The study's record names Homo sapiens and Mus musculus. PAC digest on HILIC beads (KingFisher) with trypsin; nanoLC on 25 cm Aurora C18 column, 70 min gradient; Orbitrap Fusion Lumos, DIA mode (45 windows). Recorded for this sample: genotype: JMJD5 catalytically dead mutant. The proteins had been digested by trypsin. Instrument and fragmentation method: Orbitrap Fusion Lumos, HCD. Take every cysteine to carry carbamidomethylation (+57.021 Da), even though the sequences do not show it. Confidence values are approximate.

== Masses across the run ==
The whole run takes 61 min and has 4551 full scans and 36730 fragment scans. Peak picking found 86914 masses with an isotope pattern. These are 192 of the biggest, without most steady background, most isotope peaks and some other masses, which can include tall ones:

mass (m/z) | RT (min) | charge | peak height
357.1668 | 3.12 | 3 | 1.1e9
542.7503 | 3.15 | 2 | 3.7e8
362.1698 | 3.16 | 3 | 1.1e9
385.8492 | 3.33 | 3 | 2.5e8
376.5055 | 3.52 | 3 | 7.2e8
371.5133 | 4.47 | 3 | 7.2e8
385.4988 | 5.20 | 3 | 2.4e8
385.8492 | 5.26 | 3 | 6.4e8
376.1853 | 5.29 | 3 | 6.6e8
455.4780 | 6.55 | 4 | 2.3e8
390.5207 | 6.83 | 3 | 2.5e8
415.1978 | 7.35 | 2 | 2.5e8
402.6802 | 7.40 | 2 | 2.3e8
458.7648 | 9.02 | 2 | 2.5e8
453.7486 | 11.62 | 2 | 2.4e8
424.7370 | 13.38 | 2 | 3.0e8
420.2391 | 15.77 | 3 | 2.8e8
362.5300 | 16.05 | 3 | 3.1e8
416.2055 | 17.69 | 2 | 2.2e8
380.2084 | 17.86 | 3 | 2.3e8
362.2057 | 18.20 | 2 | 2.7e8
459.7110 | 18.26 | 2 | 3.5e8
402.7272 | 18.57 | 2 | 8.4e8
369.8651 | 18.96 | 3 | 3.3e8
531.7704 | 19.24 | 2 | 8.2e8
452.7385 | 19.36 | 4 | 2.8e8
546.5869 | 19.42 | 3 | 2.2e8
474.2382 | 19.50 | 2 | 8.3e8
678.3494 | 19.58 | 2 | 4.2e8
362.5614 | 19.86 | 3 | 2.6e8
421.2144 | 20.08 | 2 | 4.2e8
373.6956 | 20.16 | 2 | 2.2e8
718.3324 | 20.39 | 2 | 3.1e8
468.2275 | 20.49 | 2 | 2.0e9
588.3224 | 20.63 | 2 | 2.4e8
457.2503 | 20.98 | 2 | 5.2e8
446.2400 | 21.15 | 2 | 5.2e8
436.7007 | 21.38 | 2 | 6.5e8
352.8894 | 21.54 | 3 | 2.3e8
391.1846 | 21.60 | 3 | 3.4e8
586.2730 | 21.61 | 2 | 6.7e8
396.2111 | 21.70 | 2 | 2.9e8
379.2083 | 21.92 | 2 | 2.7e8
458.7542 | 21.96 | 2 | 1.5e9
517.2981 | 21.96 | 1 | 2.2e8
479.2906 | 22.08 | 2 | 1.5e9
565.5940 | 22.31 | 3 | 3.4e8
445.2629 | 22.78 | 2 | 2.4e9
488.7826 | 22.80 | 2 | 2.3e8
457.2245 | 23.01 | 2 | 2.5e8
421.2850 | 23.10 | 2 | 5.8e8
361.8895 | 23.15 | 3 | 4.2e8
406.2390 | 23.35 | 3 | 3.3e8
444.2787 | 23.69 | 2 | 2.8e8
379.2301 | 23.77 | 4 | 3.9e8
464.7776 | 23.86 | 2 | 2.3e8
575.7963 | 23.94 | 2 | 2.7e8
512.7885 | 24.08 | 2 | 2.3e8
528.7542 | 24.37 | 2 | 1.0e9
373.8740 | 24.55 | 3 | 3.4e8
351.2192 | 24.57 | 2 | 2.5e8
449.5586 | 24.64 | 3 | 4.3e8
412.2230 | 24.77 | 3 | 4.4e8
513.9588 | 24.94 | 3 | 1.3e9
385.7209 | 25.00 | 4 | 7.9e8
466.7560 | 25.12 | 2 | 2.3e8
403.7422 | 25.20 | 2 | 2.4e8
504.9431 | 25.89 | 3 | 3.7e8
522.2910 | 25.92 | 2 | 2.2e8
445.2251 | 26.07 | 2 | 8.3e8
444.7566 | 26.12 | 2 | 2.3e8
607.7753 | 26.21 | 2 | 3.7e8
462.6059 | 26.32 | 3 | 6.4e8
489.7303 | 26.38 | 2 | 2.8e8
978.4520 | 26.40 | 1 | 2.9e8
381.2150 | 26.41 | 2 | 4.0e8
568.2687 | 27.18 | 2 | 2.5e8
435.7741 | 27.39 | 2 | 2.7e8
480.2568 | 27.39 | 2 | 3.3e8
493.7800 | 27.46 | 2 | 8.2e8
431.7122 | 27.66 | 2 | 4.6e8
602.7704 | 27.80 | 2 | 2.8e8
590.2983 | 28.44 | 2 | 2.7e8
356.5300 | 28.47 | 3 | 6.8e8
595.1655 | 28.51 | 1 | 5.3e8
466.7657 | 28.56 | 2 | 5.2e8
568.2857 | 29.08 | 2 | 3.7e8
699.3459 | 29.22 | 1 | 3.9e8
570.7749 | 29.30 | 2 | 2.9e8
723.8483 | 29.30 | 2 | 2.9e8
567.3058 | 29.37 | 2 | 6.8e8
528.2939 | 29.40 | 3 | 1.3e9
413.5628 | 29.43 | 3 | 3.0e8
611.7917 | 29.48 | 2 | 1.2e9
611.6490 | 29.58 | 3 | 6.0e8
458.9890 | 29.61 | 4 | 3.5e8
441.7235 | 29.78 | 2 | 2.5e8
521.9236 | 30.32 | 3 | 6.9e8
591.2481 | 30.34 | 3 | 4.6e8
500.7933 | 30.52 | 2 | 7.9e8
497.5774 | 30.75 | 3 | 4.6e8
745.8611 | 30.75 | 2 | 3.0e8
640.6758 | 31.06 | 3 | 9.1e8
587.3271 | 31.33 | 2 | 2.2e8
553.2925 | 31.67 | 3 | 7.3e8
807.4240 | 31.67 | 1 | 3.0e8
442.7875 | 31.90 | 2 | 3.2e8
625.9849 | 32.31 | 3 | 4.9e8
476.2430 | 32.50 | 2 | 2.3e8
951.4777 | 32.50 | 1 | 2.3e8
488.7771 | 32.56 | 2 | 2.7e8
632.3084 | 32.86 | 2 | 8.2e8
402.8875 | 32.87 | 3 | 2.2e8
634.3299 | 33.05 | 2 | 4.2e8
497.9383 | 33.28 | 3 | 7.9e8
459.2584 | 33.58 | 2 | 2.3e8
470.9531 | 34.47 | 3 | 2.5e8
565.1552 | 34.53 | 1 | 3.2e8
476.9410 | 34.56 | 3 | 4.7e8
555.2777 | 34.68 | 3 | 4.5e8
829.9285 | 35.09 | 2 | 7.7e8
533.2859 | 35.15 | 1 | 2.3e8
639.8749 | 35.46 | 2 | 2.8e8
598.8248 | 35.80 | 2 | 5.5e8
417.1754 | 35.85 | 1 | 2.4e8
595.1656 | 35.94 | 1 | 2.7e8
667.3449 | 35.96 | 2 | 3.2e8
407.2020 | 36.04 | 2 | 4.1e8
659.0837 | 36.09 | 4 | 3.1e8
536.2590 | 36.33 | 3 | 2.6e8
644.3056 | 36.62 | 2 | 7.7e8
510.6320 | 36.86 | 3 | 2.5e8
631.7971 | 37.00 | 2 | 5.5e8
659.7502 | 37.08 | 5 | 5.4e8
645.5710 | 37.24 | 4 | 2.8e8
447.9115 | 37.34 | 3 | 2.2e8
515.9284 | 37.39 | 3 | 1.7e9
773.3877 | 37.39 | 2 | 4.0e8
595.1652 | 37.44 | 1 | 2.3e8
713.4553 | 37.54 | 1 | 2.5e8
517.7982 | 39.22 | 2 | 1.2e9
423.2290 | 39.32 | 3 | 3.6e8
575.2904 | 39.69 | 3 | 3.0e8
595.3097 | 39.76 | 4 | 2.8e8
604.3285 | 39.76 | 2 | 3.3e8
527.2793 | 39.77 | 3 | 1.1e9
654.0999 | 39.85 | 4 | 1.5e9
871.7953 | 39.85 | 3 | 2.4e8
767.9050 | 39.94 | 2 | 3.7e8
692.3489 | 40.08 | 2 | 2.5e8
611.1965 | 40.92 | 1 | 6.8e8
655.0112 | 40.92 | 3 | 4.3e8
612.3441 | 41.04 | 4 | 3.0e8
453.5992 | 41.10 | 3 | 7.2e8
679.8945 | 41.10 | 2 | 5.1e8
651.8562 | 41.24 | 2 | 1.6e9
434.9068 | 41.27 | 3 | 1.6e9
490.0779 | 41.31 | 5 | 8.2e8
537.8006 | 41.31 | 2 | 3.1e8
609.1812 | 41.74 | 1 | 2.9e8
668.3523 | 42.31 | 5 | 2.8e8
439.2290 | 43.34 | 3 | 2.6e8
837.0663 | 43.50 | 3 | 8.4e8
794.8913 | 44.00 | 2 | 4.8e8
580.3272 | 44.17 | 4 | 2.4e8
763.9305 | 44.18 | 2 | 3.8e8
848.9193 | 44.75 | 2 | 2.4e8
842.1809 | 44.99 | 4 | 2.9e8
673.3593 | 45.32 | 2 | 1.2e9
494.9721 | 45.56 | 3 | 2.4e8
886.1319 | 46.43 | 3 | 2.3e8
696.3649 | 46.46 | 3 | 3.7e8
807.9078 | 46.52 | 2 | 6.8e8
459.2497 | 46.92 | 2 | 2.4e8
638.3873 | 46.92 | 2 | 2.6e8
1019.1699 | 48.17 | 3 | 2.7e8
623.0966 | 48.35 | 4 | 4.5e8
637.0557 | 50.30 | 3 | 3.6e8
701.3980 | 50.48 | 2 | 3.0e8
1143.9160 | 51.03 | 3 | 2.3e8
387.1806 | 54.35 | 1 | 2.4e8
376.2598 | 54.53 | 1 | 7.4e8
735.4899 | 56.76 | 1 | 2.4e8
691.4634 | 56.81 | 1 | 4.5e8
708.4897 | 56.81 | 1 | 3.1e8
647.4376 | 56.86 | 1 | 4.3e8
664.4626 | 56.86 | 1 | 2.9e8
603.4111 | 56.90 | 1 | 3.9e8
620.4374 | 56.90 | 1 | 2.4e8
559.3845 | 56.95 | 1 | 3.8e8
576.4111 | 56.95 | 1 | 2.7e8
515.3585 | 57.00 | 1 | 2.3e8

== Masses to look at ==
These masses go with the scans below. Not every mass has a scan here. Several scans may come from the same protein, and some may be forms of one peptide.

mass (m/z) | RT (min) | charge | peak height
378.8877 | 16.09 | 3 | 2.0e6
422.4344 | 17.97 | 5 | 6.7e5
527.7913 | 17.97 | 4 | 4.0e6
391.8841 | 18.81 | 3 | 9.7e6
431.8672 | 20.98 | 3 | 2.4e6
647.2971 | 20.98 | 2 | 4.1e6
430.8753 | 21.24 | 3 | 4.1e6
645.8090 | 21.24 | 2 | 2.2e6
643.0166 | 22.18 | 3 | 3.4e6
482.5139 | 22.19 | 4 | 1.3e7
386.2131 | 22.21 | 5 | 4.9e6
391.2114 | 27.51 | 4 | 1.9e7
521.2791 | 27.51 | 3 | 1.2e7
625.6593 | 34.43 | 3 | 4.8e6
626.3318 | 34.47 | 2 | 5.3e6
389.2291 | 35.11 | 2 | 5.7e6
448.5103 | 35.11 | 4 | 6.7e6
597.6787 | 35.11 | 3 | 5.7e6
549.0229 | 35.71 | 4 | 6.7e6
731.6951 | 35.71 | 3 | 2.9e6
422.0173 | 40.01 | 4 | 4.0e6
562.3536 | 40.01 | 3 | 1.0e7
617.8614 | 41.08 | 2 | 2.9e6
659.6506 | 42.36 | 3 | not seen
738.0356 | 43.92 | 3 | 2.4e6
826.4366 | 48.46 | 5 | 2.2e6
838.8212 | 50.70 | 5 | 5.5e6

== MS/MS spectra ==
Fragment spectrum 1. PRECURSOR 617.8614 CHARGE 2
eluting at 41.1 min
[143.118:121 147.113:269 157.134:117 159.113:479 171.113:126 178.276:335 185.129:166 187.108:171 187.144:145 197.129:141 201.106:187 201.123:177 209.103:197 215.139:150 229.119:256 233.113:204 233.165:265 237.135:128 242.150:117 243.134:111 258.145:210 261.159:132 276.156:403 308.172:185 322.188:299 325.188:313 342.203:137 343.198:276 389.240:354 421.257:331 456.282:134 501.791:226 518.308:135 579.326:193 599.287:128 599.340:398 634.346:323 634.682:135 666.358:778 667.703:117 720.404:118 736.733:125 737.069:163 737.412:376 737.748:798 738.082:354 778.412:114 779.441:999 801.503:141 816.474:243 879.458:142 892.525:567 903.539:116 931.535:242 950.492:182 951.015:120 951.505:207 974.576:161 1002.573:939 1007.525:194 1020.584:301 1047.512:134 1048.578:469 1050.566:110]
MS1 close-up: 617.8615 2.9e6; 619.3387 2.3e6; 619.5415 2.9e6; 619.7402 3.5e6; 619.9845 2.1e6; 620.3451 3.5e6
Annotation: y4 = 579.326, y5 +S = 666.358, y6 +L = 779.441, y7 +I = 892.525, y8 +Q = 1020.584, b2 +LT = 215.139, b3 +Q = 343.198, b4 +I = 456.282, y8-H2O = 1002.573, y8-H2O 2+ = 501.791, b2-H2O = 197.129, b3-H2O = 325.188, a2 = 187.144
Call: LTQILSYLRQ
Chance of being right: 0.99
Source protein: Protein Red (IK, Q13123)

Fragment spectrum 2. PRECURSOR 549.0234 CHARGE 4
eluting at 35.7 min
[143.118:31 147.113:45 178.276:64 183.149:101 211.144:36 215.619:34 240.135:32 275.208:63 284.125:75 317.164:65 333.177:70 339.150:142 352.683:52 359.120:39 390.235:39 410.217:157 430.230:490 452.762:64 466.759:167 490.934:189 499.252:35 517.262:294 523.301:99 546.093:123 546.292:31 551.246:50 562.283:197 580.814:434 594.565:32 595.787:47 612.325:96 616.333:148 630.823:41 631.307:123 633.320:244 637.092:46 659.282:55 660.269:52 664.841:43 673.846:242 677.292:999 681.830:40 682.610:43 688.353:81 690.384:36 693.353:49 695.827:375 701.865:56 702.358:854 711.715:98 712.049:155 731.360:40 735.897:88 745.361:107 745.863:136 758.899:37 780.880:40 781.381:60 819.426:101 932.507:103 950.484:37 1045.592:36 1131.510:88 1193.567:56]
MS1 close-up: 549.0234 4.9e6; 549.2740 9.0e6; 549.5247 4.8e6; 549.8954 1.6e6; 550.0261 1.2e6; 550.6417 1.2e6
Annotation: y1 +K = 147.113, y2 +K = 275.208, y3 +D = 390.235, y5 +GD = 562.283, y6 +A = 633.320, y7 2+ +A = 352.683, b3 +MKG = 317.164, b9 2+ = 595.787, b10 2+ +A = 631.307, b11 2+ +E = 695.827, b12 2+ +V = 745.361, b13 2+ +A = 780.880, b12 2+ 13C = 745.863, b13 2+ 13C = 781.381
Call: MKGDYYRYLAEVAAGDDKK
Chance of being right: 0.98
Source protein: 14-3-3 protein zeta/delta (YWHAZ, P63104)
Likely co-fragmented peptide: PIWRHEILDADGICSPGEK (4+), giving b2 = 211.144, y3 = 333.177, y4 = 430.230, y5 = 517.262, y6 = 677.292, b5 = 690.384, b6 = 819.426, b7 = 932.507, b8 = 1045.592

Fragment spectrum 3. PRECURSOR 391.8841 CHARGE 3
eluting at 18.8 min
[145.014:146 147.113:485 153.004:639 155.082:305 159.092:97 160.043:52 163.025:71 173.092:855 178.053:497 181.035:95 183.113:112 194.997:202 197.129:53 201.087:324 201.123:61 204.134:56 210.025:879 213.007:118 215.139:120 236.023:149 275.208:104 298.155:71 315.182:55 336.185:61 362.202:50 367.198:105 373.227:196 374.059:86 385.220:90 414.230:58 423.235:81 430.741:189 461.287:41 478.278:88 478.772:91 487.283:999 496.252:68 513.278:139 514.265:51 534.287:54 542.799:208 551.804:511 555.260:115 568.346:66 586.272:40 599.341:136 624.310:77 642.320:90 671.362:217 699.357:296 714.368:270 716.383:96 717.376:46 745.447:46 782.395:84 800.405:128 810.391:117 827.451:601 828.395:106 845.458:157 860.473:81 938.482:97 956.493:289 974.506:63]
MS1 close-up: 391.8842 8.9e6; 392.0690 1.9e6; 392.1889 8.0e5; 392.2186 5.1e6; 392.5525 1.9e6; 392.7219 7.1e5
Annotation: y1 +K = 147.113, y2 +K = 275.208, y3 +W = 461.287, y5 +RQ = 745.447, y5 2+ = 373.227, y6 +D = 860.473, y6 2+ = 430.741, y7 2+ +L = 487.283, y8 2+ +E = 551.804, b2 +AE = 201.087, b8 2+ = 514.265, y7-H2O 2+ = 478.278, y7-NH3 2+ = 478.772, y8-H2O 2+ = 542.799, a2 = 173.092, internal-LDR = 385.220, internal-LDRQ = 513.278, internal-DRQW = 586.272, internal-RQWK = 599.341, immonium W = 159.092
Call: AELDRQWKK
Chance of being right: 0.99
Source protein: Protein Red (IK, Q13123)

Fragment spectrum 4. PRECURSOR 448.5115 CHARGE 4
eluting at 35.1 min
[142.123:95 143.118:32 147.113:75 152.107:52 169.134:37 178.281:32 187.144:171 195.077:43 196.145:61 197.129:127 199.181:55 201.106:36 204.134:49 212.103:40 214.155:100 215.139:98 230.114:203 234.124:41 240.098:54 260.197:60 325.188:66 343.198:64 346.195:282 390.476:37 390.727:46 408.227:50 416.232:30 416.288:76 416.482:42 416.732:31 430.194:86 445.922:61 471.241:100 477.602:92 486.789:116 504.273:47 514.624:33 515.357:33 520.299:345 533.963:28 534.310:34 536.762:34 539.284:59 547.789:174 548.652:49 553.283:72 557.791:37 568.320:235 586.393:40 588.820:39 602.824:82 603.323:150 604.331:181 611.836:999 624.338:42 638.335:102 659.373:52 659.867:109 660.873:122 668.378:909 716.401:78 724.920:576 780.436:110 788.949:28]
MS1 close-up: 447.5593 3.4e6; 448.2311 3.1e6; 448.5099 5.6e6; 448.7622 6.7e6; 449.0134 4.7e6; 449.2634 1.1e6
Annotation: y1 +K = 147.113, y8 2+ = 486.789, y9 2+ +Y = 568.320, y10 2+ +S = 611.836, y10 3+ = 408.227, y11 2+ +L = 668.378, y11 3+ = 445.922, y12 2+ +I = 724.920, y13 2+ +Q = 788.949, b2 +LT = 215.139, b3 +Q = 343.198, y10-NH3 2+ = 603.323, y11-H2O 2+ = 659.373, y11-NH3 2+ = 659.867, y12-NH3 2+ = 716.401, y13-NH3 2+ = 780.436, b2-H2O = 197.129, b3-H2O = 325.188, a2 = 187.144, internal-TQ-H2O = 212.103, internal-TQ = 230.114
Call: LTQILSYLRQGTRNK
Chance of being right: 0.99
Source protein: Protein Red (IK, Q13123)

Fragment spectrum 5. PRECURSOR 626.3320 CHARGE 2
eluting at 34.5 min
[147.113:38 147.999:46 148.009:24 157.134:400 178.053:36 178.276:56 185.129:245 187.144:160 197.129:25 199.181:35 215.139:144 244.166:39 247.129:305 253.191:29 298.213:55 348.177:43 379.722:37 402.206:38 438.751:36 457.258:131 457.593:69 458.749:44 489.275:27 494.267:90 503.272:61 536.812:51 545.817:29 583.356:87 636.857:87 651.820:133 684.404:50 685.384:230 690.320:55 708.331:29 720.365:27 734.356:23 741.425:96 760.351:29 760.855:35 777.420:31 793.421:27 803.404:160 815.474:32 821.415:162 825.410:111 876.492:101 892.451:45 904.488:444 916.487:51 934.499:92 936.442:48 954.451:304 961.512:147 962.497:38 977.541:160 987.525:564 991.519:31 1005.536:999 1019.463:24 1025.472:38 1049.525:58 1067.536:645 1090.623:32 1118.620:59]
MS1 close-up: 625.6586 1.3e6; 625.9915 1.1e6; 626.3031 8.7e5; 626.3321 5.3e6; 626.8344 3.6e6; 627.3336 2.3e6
Annotation: y2 +LD = 247.129, y3 +T = 348.177, y7 = 825.410, y8 +E = 954.451, y9 +L = 1067.536, b2 +AL = 185.129, b3 +L = 298.213, b5 +ER = 583.356, b6 +T = 684.404, b7 +G = 741.425, b8 +Y = 904.488, b9 +T = 1005.536, b9 2+ = 503.272, b10 +L = 1118.620, y8-H2O = 936.442, y9-H2O = 1049.525, b9-H2O = 987.525, b9-H2O 2+ = 494.267, a2 = 157.134, a8 = 876.492, a9 = 977.541, a10 = 1090.623, internal-TL-CO = 187.144, internal-TL-H2O = 197.129, internal-TL = 215.139
Call: ALLERTGYTLD
Chance of being right: 0.99
Source protein: Heterogeneous nuclear ribonucleoprotein Q (SYNCRIP, O60506) (or a close relative)

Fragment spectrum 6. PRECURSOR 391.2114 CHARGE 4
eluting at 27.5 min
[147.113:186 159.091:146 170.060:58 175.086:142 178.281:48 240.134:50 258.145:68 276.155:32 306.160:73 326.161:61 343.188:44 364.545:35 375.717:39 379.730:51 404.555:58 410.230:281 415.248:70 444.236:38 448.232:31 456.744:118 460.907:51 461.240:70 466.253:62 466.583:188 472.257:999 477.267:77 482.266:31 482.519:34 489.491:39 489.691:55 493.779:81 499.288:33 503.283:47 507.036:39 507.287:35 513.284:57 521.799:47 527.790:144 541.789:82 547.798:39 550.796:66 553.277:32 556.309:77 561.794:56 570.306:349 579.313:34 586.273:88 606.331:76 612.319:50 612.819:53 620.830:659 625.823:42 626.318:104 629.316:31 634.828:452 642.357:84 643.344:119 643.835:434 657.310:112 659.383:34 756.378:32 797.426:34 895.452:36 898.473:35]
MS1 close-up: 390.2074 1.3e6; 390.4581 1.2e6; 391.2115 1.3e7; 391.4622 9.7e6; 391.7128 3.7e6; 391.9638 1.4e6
Annotation: y1 +K = 147.113, y2 +E = 276.155, y4 +LN = 503.283, y5 +R = 659.383, y6 2+ +V = 379.730, y7 2+ +A = 415.248, y10 3+ +REN = 410.230, y11 3+ +W = 472.257, b10 2+ = 643.835, y2-H2O = 258.145, y5-NH3 = 642.357, y9-H2O 2+ = 527.790, y10-NH3 2+ = 606.331, a2 = 306.160, internal-WR = 343.188, internal-WREN = 586.273, immonium W = 159.091
Call: FWRENAVRLNEK
Chance of being right: 0.99
Source protein: V-type proton ATPase subunit H (ATP6V1H, Q9UI12)

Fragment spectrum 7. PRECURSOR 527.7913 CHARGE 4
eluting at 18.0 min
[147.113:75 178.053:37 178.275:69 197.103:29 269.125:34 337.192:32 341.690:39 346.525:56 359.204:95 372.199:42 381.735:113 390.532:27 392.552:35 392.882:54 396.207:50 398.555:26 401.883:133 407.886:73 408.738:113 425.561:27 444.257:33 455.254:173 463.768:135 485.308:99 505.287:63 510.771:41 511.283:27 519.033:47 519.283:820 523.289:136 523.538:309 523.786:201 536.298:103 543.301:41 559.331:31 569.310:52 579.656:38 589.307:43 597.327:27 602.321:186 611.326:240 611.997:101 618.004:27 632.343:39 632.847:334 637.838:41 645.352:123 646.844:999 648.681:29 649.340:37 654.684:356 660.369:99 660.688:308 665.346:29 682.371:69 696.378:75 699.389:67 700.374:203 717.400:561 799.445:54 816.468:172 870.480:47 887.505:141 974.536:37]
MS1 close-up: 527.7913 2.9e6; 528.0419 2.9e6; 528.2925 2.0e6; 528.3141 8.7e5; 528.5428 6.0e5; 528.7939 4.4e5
Annotation: y1 +K = 147.113, y4 +RQQ = 559.331, y6 +GT = 717.400, y6 2+ = 359.204, y7 +V = 816.468, y7 2+ = 408.738, y8 +A = 887.505, y8 2+ = 444.257, y9 +S = 974.536, y10 2+ +P = 536.298, y16 3+ = 579.656, y18 3+ +SA = 632.343, b4 = 372.199, b7 +PGR = 682.371, b7 2+ = 341.690, b9 2+ +LN = 455.254, b10 2+ +Q = 519.283, b10 3+ = 346.525, b12 2+ +PS = 611.326, b12 3+ = 407.886, b13 2+ +A = 646.844, b14 2+ +V = 696.378, b17 3+ +GTR = 569.310, b18 3+ +Q = 611.997, b19 3+ +Q = 654.684, y6-H2O = 699.389, y6-NH3 = 700.374, y7-NH3 = 799.445, y8-NH3 = 870.480, b2-NH3 = 197.103, b7-NH3 = 665.346, b10-NH3 2+ = 510.771, b12-H2O 2+ = 602.321, b13-H2O 2+ = 637.838, prec-H2O 4+ = 523.289, prec-NH3 4+ = 523.538, prec-NH3 4+ 13C = 523.786
Call: GRSAPGRLNQPSAVGTRQQK
Chance of being right: 0.99
Source protein: Homeodomain-interacting protein kinase 3 (HIPK3, Q9H422)

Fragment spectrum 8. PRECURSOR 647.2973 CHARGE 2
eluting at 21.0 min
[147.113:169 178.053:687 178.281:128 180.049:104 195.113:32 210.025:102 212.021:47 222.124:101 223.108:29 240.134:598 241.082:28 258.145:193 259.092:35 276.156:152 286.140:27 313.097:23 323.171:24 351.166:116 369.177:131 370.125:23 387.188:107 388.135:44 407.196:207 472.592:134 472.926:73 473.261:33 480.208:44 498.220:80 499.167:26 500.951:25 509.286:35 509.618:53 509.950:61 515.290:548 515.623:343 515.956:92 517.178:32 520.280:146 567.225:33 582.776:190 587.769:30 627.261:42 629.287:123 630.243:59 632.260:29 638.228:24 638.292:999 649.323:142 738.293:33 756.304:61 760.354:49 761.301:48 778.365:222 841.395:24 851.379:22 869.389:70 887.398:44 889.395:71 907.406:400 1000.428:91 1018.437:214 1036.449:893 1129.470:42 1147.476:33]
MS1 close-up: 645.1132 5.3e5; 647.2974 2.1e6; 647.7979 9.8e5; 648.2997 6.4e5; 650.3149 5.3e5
Annotation: y1 +K = 147.113, y2 +E = 276.156, y3 +M = 407.196, y4 +L = 520.280, y5 +E = 649.323, y6 +E = 778.365, y7 +E = 907.406, y8 +E = 1036.449, y9 2+ +K = 582.776, b2 +EK = 258.145, b3 +E = 387.188, b7 = 887.398, b8 +M = 1018.437, b9 +E = 1147.476, y6-H2O = 760.354, y7-H2O = 889.395, b2-H2O = 240.134, b3-H2O = 369.177, b4-H2O = 498.220, b5-H2O = 627.261, b6-H2O = 756.304, b7-H2O = 869.389, b8-H2O = 1000.428, b9-H2O = 1129.470, prec-H2O 2+ = 638.292, internal-EE-H2O = 241.082, internal-EE = 259.092, internal-EEE-H2O = 370.125, internal-EEE = 388.135, internal-EEEE = 517.178
Call: EKEEEELMEK
Chance of being right: 0.99
Source protein: Protein Red (IK, Q13123)

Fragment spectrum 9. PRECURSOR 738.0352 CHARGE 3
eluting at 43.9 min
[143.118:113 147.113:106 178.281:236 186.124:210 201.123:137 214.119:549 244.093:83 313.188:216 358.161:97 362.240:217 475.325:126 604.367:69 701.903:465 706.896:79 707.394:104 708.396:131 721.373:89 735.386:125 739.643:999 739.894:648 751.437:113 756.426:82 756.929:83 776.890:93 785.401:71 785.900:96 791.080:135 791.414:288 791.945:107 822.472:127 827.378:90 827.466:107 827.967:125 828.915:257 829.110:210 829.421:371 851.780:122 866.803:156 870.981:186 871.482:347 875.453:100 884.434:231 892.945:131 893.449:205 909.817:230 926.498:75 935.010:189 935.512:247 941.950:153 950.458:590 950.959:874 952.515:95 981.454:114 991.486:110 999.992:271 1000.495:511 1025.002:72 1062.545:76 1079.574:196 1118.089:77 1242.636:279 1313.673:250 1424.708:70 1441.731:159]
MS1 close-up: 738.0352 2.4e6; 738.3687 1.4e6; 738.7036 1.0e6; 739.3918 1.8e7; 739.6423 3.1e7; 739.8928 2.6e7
Annotation: y1 +K = 147.113, y3 +SK = 362.240, y4 +I = 475.325, y5 +E = 604.367, y6 +F = 751.437, y7 +A = 822.472, y9 +QE = 1079.574, y10 +Y = 1242.636, y11 +A = 1313.673, y12 +Q = 1441.731, y12 2+ = 721.373, y13 2+ +Q = 785.401, y14 2+ +S = 828.915, y15 2+ +Q = 892.945, y16 2+ +D = 950.458, y17 2+ +V = 999.992, b2 +[Carbamyl]-GI = 214.119, b3 +V = 313.188, y9-NH3 = 1062.545, y12-NH3 = 1424.708, y13-NH3 2+ = 776.890, y15-NH3 2+ = 884.434, y16-NH3 2+ = 941.950, y17-NH3 2+ = 991.486, a2 = 186.124, y13 2+ 13C = 785.900, y14 2+ 13C = 829.421, y15 2+ 13C = 893.449, y16 2+ 13C = 950.959, y17 2+ 13C = 1000.495
Call: [Carbamyl]-GIVDQSQQAYQEAFEISKK
Chance of being right: 0.80
Source protein: 14-3-3 protein zeta/delta (YWHAZ, P63104), if the peptide is right

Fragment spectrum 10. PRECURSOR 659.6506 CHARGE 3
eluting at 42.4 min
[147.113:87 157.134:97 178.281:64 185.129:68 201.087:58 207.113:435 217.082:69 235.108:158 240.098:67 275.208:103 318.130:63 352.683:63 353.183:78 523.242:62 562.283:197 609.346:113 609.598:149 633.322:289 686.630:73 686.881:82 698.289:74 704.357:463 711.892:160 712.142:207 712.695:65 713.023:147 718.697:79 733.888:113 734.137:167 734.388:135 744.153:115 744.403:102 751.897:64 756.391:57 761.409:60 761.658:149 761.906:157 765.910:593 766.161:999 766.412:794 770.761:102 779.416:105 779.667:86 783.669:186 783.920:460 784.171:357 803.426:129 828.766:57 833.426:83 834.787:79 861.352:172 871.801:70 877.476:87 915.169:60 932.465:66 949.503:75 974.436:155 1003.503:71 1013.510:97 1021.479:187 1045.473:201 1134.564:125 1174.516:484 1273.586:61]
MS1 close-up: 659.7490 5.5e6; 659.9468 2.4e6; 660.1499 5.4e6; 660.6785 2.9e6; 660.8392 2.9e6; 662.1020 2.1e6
Against scan 2, this peptide measures about 216.13 Da lighter. Recurring here: scan 2's y1, y2, y5, y6 and y7 2+. Moved by the same mass, divided by the ion's charge: that scan's b10 2+ to 523.242 (b8 2+ here).
Annotation: y1 +K = 147.113, y2 +K = 275.208, y5 +GDD = 562.283, y6 +A = 633.322, y7 +A = 704.357, y7 2+ = 352.683, y8 +V = 803.426, y9 +E = 932.465, y10 +A = 1003.503, b5 = 698.289, b6 +Y = 861.352, b7 +L = 974.436, b8 +A = 1045.473, b8 2+ = 523.242, b9 +E = 1174.516, b10 +V = 1273.586
Call: [Carbamyl]-GDYYRYLAEVAAGDDKK
Chance of being right: 0.65
Source protein: 14-3-3 protein zeta/delta (YWHAZ, P63104), if the peptide is right

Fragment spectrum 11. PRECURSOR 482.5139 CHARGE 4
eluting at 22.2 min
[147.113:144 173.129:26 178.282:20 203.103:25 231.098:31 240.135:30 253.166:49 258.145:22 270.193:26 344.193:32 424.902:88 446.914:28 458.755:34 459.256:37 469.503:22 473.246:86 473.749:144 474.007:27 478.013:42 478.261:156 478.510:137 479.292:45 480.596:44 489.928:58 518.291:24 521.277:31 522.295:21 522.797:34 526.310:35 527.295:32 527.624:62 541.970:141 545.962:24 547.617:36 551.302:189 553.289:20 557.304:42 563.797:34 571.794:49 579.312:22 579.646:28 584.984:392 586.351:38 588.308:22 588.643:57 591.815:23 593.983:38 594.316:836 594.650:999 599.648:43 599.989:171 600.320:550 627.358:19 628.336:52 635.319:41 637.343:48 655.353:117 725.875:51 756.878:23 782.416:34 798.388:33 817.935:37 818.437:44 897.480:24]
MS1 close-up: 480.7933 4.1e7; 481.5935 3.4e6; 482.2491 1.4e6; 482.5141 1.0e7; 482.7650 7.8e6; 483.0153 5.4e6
Annotation: y1 +K = 147.113, y8 3+ = 344.193, y10 3+ +IE = 424.902, y13 3+ +QQE = 553.289, b2 +LR = 270.193, b4 +QQ = 526.310, b5 +E = 655.353, b7 +IE = 897.480, b8 2+ +R = 527.295, b9 2+ +E = 591.815, b10 3+ +R = 446.914, b11 3+ +E = 489.928, b12 3+ +L = 527.624, b13 3+ +A = 551.302, b14 3+ +E = 594.316, y2-H2O = 258.145, y9-NH3 2+ = 571.794, y10-NH3 2+ = 628.336, b2-NH3 = 253.166, b5-H2O = 637.343, b8-H2O 2+ = 518.291, b11-NH3 2+ = 725.875, b12-NH3 2+ = 782.416, b13-NH3 2+ = 817.935, a5 = 627.358, prec-H2O 4+ = 478.013, prec-NH3 4+ = 478.261, prec-NH3 4+ 13C = 478.510, b14 3+ 13C = 594.650, b13-NH3 2+ 13C = 818.437
Call: LRQQEIERERELAEK
Chance of being right: 0.99
Source protein: Protein Red (IK, Q13123)

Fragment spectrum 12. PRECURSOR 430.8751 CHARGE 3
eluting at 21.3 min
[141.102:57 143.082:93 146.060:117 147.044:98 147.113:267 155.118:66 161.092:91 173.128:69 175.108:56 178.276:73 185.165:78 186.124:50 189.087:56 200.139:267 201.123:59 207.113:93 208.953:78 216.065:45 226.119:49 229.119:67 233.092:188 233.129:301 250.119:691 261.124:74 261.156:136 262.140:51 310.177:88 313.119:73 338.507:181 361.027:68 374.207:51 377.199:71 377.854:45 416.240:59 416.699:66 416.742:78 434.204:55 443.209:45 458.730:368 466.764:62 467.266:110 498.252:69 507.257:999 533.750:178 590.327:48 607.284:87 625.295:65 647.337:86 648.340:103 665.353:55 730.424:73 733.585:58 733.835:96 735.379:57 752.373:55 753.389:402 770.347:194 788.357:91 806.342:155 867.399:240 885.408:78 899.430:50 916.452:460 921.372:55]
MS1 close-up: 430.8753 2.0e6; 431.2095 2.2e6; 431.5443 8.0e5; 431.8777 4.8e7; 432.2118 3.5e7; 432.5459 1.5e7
Annotation: y1 +K = 147.113, y2 +D = 262.140, y5 +RTA = 590.327, y6 +Y = 753.389, y6 2+ = 377.199, y7 +Y = 916.452, y7 2+ = 458.730, y8 2+ +P = 507.257, y8 3+ = 338.507, y6-H2O = 735.379, y7-NH3 = 899.430, y8-H2O 2+ = 498.252, a2 = 250.119, internal-YP-CO = 233.129, internal-YP = 261.124, internal-PYYRTA = 752.373
Call: NYPYYRTADK
Chance of being right: 0.99
Source protein: Forkhead box protein K2 (FOXK2, Q01167)

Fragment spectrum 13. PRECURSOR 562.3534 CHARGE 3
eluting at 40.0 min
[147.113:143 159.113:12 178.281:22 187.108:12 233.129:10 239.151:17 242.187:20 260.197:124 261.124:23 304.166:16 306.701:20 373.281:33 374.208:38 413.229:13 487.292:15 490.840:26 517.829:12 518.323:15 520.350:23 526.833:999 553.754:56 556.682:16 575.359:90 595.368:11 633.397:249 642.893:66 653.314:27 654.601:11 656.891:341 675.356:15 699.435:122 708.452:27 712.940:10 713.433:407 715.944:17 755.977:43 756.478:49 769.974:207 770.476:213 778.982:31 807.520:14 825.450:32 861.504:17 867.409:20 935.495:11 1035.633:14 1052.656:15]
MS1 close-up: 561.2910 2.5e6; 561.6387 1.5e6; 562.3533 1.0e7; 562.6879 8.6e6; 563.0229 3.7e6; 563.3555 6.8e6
Annotation: y1 +K = 147.113, y2 +L = 260.197, y3 +L = 373.281, y5 +PY = 633.397, y7 +LD = 861.504, b5 2+ = 306.701, b9 = 1052.656, b9 2+ = 526.833, b10 2+ +P = 575.359, b11 2+ +Y = 656.891, b12 2+ +L = 713.433, b13 2+ +L = 769.974, y2-H2O = 242.187, b2-NH3 = 239.151, b5-NH3 = 595.368, b6-NH3 = 708.452, b7-NH3 = 807.520, b9-NH3 = 1035.633, b9-H2O 2+ = 517.829, b9-NH3 2+ = 518.323, prec-NH3 3+ = 556.682, internal-PY-CO = 233.129, internal-PY = 261.124, internal-PYL = 374.208, internal-PYLL = 487.292, b13 2+ 13C = 770.476
Call: VRVTRLVLDPYLLK
Chance of being right: 0.99
Source protein: Small ribosomal subunit protein uS17m (MRPS17, Q9Y2R5)

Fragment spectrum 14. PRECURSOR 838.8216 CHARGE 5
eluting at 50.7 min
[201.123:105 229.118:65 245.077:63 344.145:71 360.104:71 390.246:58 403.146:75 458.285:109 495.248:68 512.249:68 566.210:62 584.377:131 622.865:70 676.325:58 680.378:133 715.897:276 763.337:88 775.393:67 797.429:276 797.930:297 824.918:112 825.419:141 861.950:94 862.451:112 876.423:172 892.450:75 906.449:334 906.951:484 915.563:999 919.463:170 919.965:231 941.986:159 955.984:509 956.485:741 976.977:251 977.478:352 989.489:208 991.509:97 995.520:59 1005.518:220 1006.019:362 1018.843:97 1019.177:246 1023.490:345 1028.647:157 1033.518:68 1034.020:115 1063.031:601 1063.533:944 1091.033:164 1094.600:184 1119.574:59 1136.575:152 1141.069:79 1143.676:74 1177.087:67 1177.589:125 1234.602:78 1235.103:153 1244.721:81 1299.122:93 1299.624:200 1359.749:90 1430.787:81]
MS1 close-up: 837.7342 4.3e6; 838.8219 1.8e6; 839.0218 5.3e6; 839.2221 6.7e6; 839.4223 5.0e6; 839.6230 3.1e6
Annotation: y3 +RSK = 390.246, y8 = 915.563, y8 2+ = 458.285, y9 +I = 1028.647, y10 +D = 1143.676, y11 +T = 1244.721, y11 2+ = 622.865, y12 +D = 1359.749, y12 2+ = 680.378, y13 +A = 1430.787, y13 2+ = 715.897, y14 2+ +Y = 797.429, y15 2+ +E = 861.950, y16 2+ +D = 919.463, y17 2+ +D = 976.977, y18 2+ +L = 1033.518, y19 2+ +D = 1091.033, y27 3+ = 1018.843, b6 = 763.337, b7 +L = 876.423, b8 +F = 1023.490, b8 2+ = 512.249, b9 +L = 1136.575, b14 2+ = 824.918, b15 2+ +Y = 906.449, b16 2+ +V = 955.984, b17 2+ +V = 1005.518, b18 2+ +D = 1063.031, b19 2+ +L = 1119.574, b20 2+ +D = 1177.087, b21 2+ +D = 1234.602, b22 2+ +E = 1299.122, internal-DL-CO = 201.123, internal-DL = 229.118, internal-DE = 245.077, internal-DLD = 344.145, internal-DDE = 360.104, internal-ADTD = 403.146, internal-PGRMAY = 676.325, y14 2+ 13C = 797.930, b14 2+ 13C = 825.419, y15 2+ 13C = 862.451, b15 2+ 13C = 906.951, y16 2+ 13C = 919.965, b16 2+ 13C = 956.485, y17 2+ 13C = 977.478, b17 2+ 13C = 1006.019, y27 3+ 13C = 1019.177, y18 2+ 13C = 1034.020, b18 2+ 13C = 1063.533, b20 2+ 13C = 1177.589, b21 2+ 13C = 1235.103, b22 2+ 13C = 1299.624
Call: AYERNELFLPGRMAYVVDLDDEYADTDIPTTLIRSK
Chance of being right: 0.99
Source protein: Protein Red (IK, Q13123)

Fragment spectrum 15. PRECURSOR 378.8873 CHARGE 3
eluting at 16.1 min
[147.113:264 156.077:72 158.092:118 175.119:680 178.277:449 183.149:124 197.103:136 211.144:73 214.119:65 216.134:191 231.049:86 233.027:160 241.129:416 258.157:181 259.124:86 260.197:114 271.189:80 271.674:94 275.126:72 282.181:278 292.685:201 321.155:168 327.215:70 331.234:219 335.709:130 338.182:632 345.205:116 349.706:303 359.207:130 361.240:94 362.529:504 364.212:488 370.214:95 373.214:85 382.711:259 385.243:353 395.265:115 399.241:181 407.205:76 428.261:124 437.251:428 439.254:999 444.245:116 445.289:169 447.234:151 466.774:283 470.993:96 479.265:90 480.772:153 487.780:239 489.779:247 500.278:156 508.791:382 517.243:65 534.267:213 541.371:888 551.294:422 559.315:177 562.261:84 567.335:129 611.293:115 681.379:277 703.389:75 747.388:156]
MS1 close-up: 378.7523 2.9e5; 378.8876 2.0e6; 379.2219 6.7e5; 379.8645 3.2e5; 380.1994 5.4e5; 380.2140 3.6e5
Annotation: y1 +R = 175.119, y2 +Y = 338.182, y3 +V = 437.251, y4 +N = 551.294, y6 2+ +GR = 382.711, y7 2+ +L = 439.254, y8 3+ +R = 345.205, b2 +TR = 258.157, b4 +LG = 428.261, b5 2+ +R = 292.685, b6 2+ +N = 349.706, b7 2+ +V = 399.241, b8 2+ +Y = 480.772, y1-NH3 = 158.092, y2-NH3 = 321.155, y4-NH3 = 534.267, y6-NH3 = 747.388, y8-NH3 2+ = 508.791, b2-NH3 = 241.129, b5-NH3 = 567.335, b6-NH3 = 681.379, prec-NH3 3+ = 373.214, internal-NV = 214.119, internal-RLG = 327.215
Call: TRLGRNVYR
Chance of being right: 0.99
Source protein: Protein Red (IK, Q13123)

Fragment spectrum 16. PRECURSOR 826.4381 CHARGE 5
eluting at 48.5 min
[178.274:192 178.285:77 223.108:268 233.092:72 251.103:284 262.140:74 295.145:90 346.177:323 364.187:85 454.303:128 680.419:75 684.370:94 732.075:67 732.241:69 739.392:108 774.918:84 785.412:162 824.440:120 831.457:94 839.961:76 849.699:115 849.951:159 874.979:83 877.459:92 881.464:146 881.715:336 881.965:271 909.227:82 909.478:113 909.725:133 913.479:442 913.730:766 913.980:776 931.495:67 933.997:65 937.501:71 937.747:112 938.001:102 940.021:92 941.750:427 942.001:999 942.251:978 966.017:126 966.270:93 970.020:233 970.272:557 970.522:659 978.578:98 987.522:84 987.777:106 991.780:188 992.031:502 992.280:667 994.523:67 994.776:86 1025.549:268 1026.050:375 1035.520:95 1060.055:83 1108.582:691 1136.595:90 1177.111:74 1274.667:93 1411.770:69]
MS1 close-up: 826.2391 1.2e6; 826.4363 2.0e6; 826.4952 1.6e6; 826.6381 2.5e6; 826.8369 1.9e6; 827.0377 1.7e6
Annotation: y2 +DK = 262.140, y9 = 1136.595, y16 2+ = 937.501, y17 2+ +G = 966.017, y19 2+ +ST = 1060.055, y20 2+ +P = 1108.582, y20 3+ = 739.392, b2 +YS = 251.103, b3 +I = 364.187, b8 = 931.495, b22 2+ = 1177.111, b2-H2O = 233.092, b3-H2O = 346.177, b8-H2O = 913.479, a2 = 223.108, y16 2+ 13C = 938.001
Call: YSILQQTPRSPGLFSVHPSTGVITTVSHYLDREVVDK via the M+1 peak
Chance of being right: 0.90
Source protein: Desmocollin-3 (DSC3, Q14574), a common contaminant

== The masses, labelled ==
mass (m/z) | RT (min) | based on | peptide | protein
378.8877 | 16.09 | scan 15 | TRLGRNVYR | IK
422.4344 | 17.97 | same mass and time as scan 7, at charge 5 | GRSAPGRLNQPSAVGTRQQK | HIPK3
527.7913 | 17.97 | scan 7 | GRSAPGRLNQPSAVGTRQQK | HIPK3
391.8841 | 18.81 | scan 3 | AELDRQWKK | IK
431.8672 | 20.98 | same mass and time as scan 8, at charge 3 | EKEEEELMEK | IK
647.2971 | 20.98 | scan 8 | EKEEEELMEK | IK
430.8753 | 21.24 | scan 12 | NYPYYRTADK | FOXK2
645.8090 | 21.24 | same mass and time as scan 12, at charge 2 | NYPYYRTADK | FOXK2
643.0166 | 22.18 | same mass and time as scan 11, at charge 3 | LRQQEIERERELAEK | IK
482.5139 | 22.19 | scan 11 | LRQQEIERERELAEK | IK
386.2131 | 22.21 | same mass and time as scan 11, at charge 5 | LRQQEIERERELAEK | IK
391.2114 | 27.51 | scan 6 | FWRENAVRLNEK | ATP6V1H
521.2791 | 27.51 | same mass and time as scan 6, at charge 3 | FWRENAVRLNEK | ATP6V1H
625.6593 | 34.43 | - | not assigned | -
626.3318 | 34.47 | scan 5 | ALLERTGYTLD | SYNCRIP (or a close relative)
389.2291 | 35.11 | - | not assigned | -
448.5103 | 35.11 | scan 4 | LTQILSYLRQGTRNK | IK
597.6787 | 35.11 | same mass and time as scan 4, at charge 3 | LTQILSYLRQGTRNK | IK
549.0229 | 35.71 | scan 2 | MKGDYYRYLAEVAAGDDKK | YWHAZ
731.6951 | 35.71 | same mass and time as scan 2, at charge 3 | MKGDYYRYLAEVAAGDDKK | YWHAZ
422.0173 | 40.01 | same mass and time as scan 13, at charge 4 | VRVTRLVLDPYLLK | MRPS17
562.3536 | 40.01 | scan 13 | VRVTRLVLDPYLLK | MRPS17
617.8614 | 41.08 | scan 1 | LTQILSYLRQ | IK
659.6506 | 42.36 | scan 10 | [Carbamyl]-GDYYRYLAEVAAGDDKK (uncertain) | YWHAZ, if the peptide is right
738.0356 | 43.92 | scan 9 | [Carbamyl]-GIVDQSQQAYQEAFEISKK (uncertain) | YWHAZ, if the peptide is right
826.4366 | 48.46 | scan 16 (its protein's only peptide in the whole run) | YSILQQTPRSPGLFSVHPSTGVITTVSHYLDREVVDK via the M+1 peak | DSC3, a contaminant (rests on one peptide)
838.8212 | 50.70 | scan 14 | AYERNELFLPGRMAYVVDLDDEYADTDIPTTLIRSK | IK

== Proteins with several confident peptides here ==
- Scans 1, 3, 4, 8, 11, 14 and 15: 7 peptides of Protein Red (IK, Q13123). These scans cover residues 84-98, 182-191, 210-218, 225-260, 282-296 and 526-534 of its 557 residues.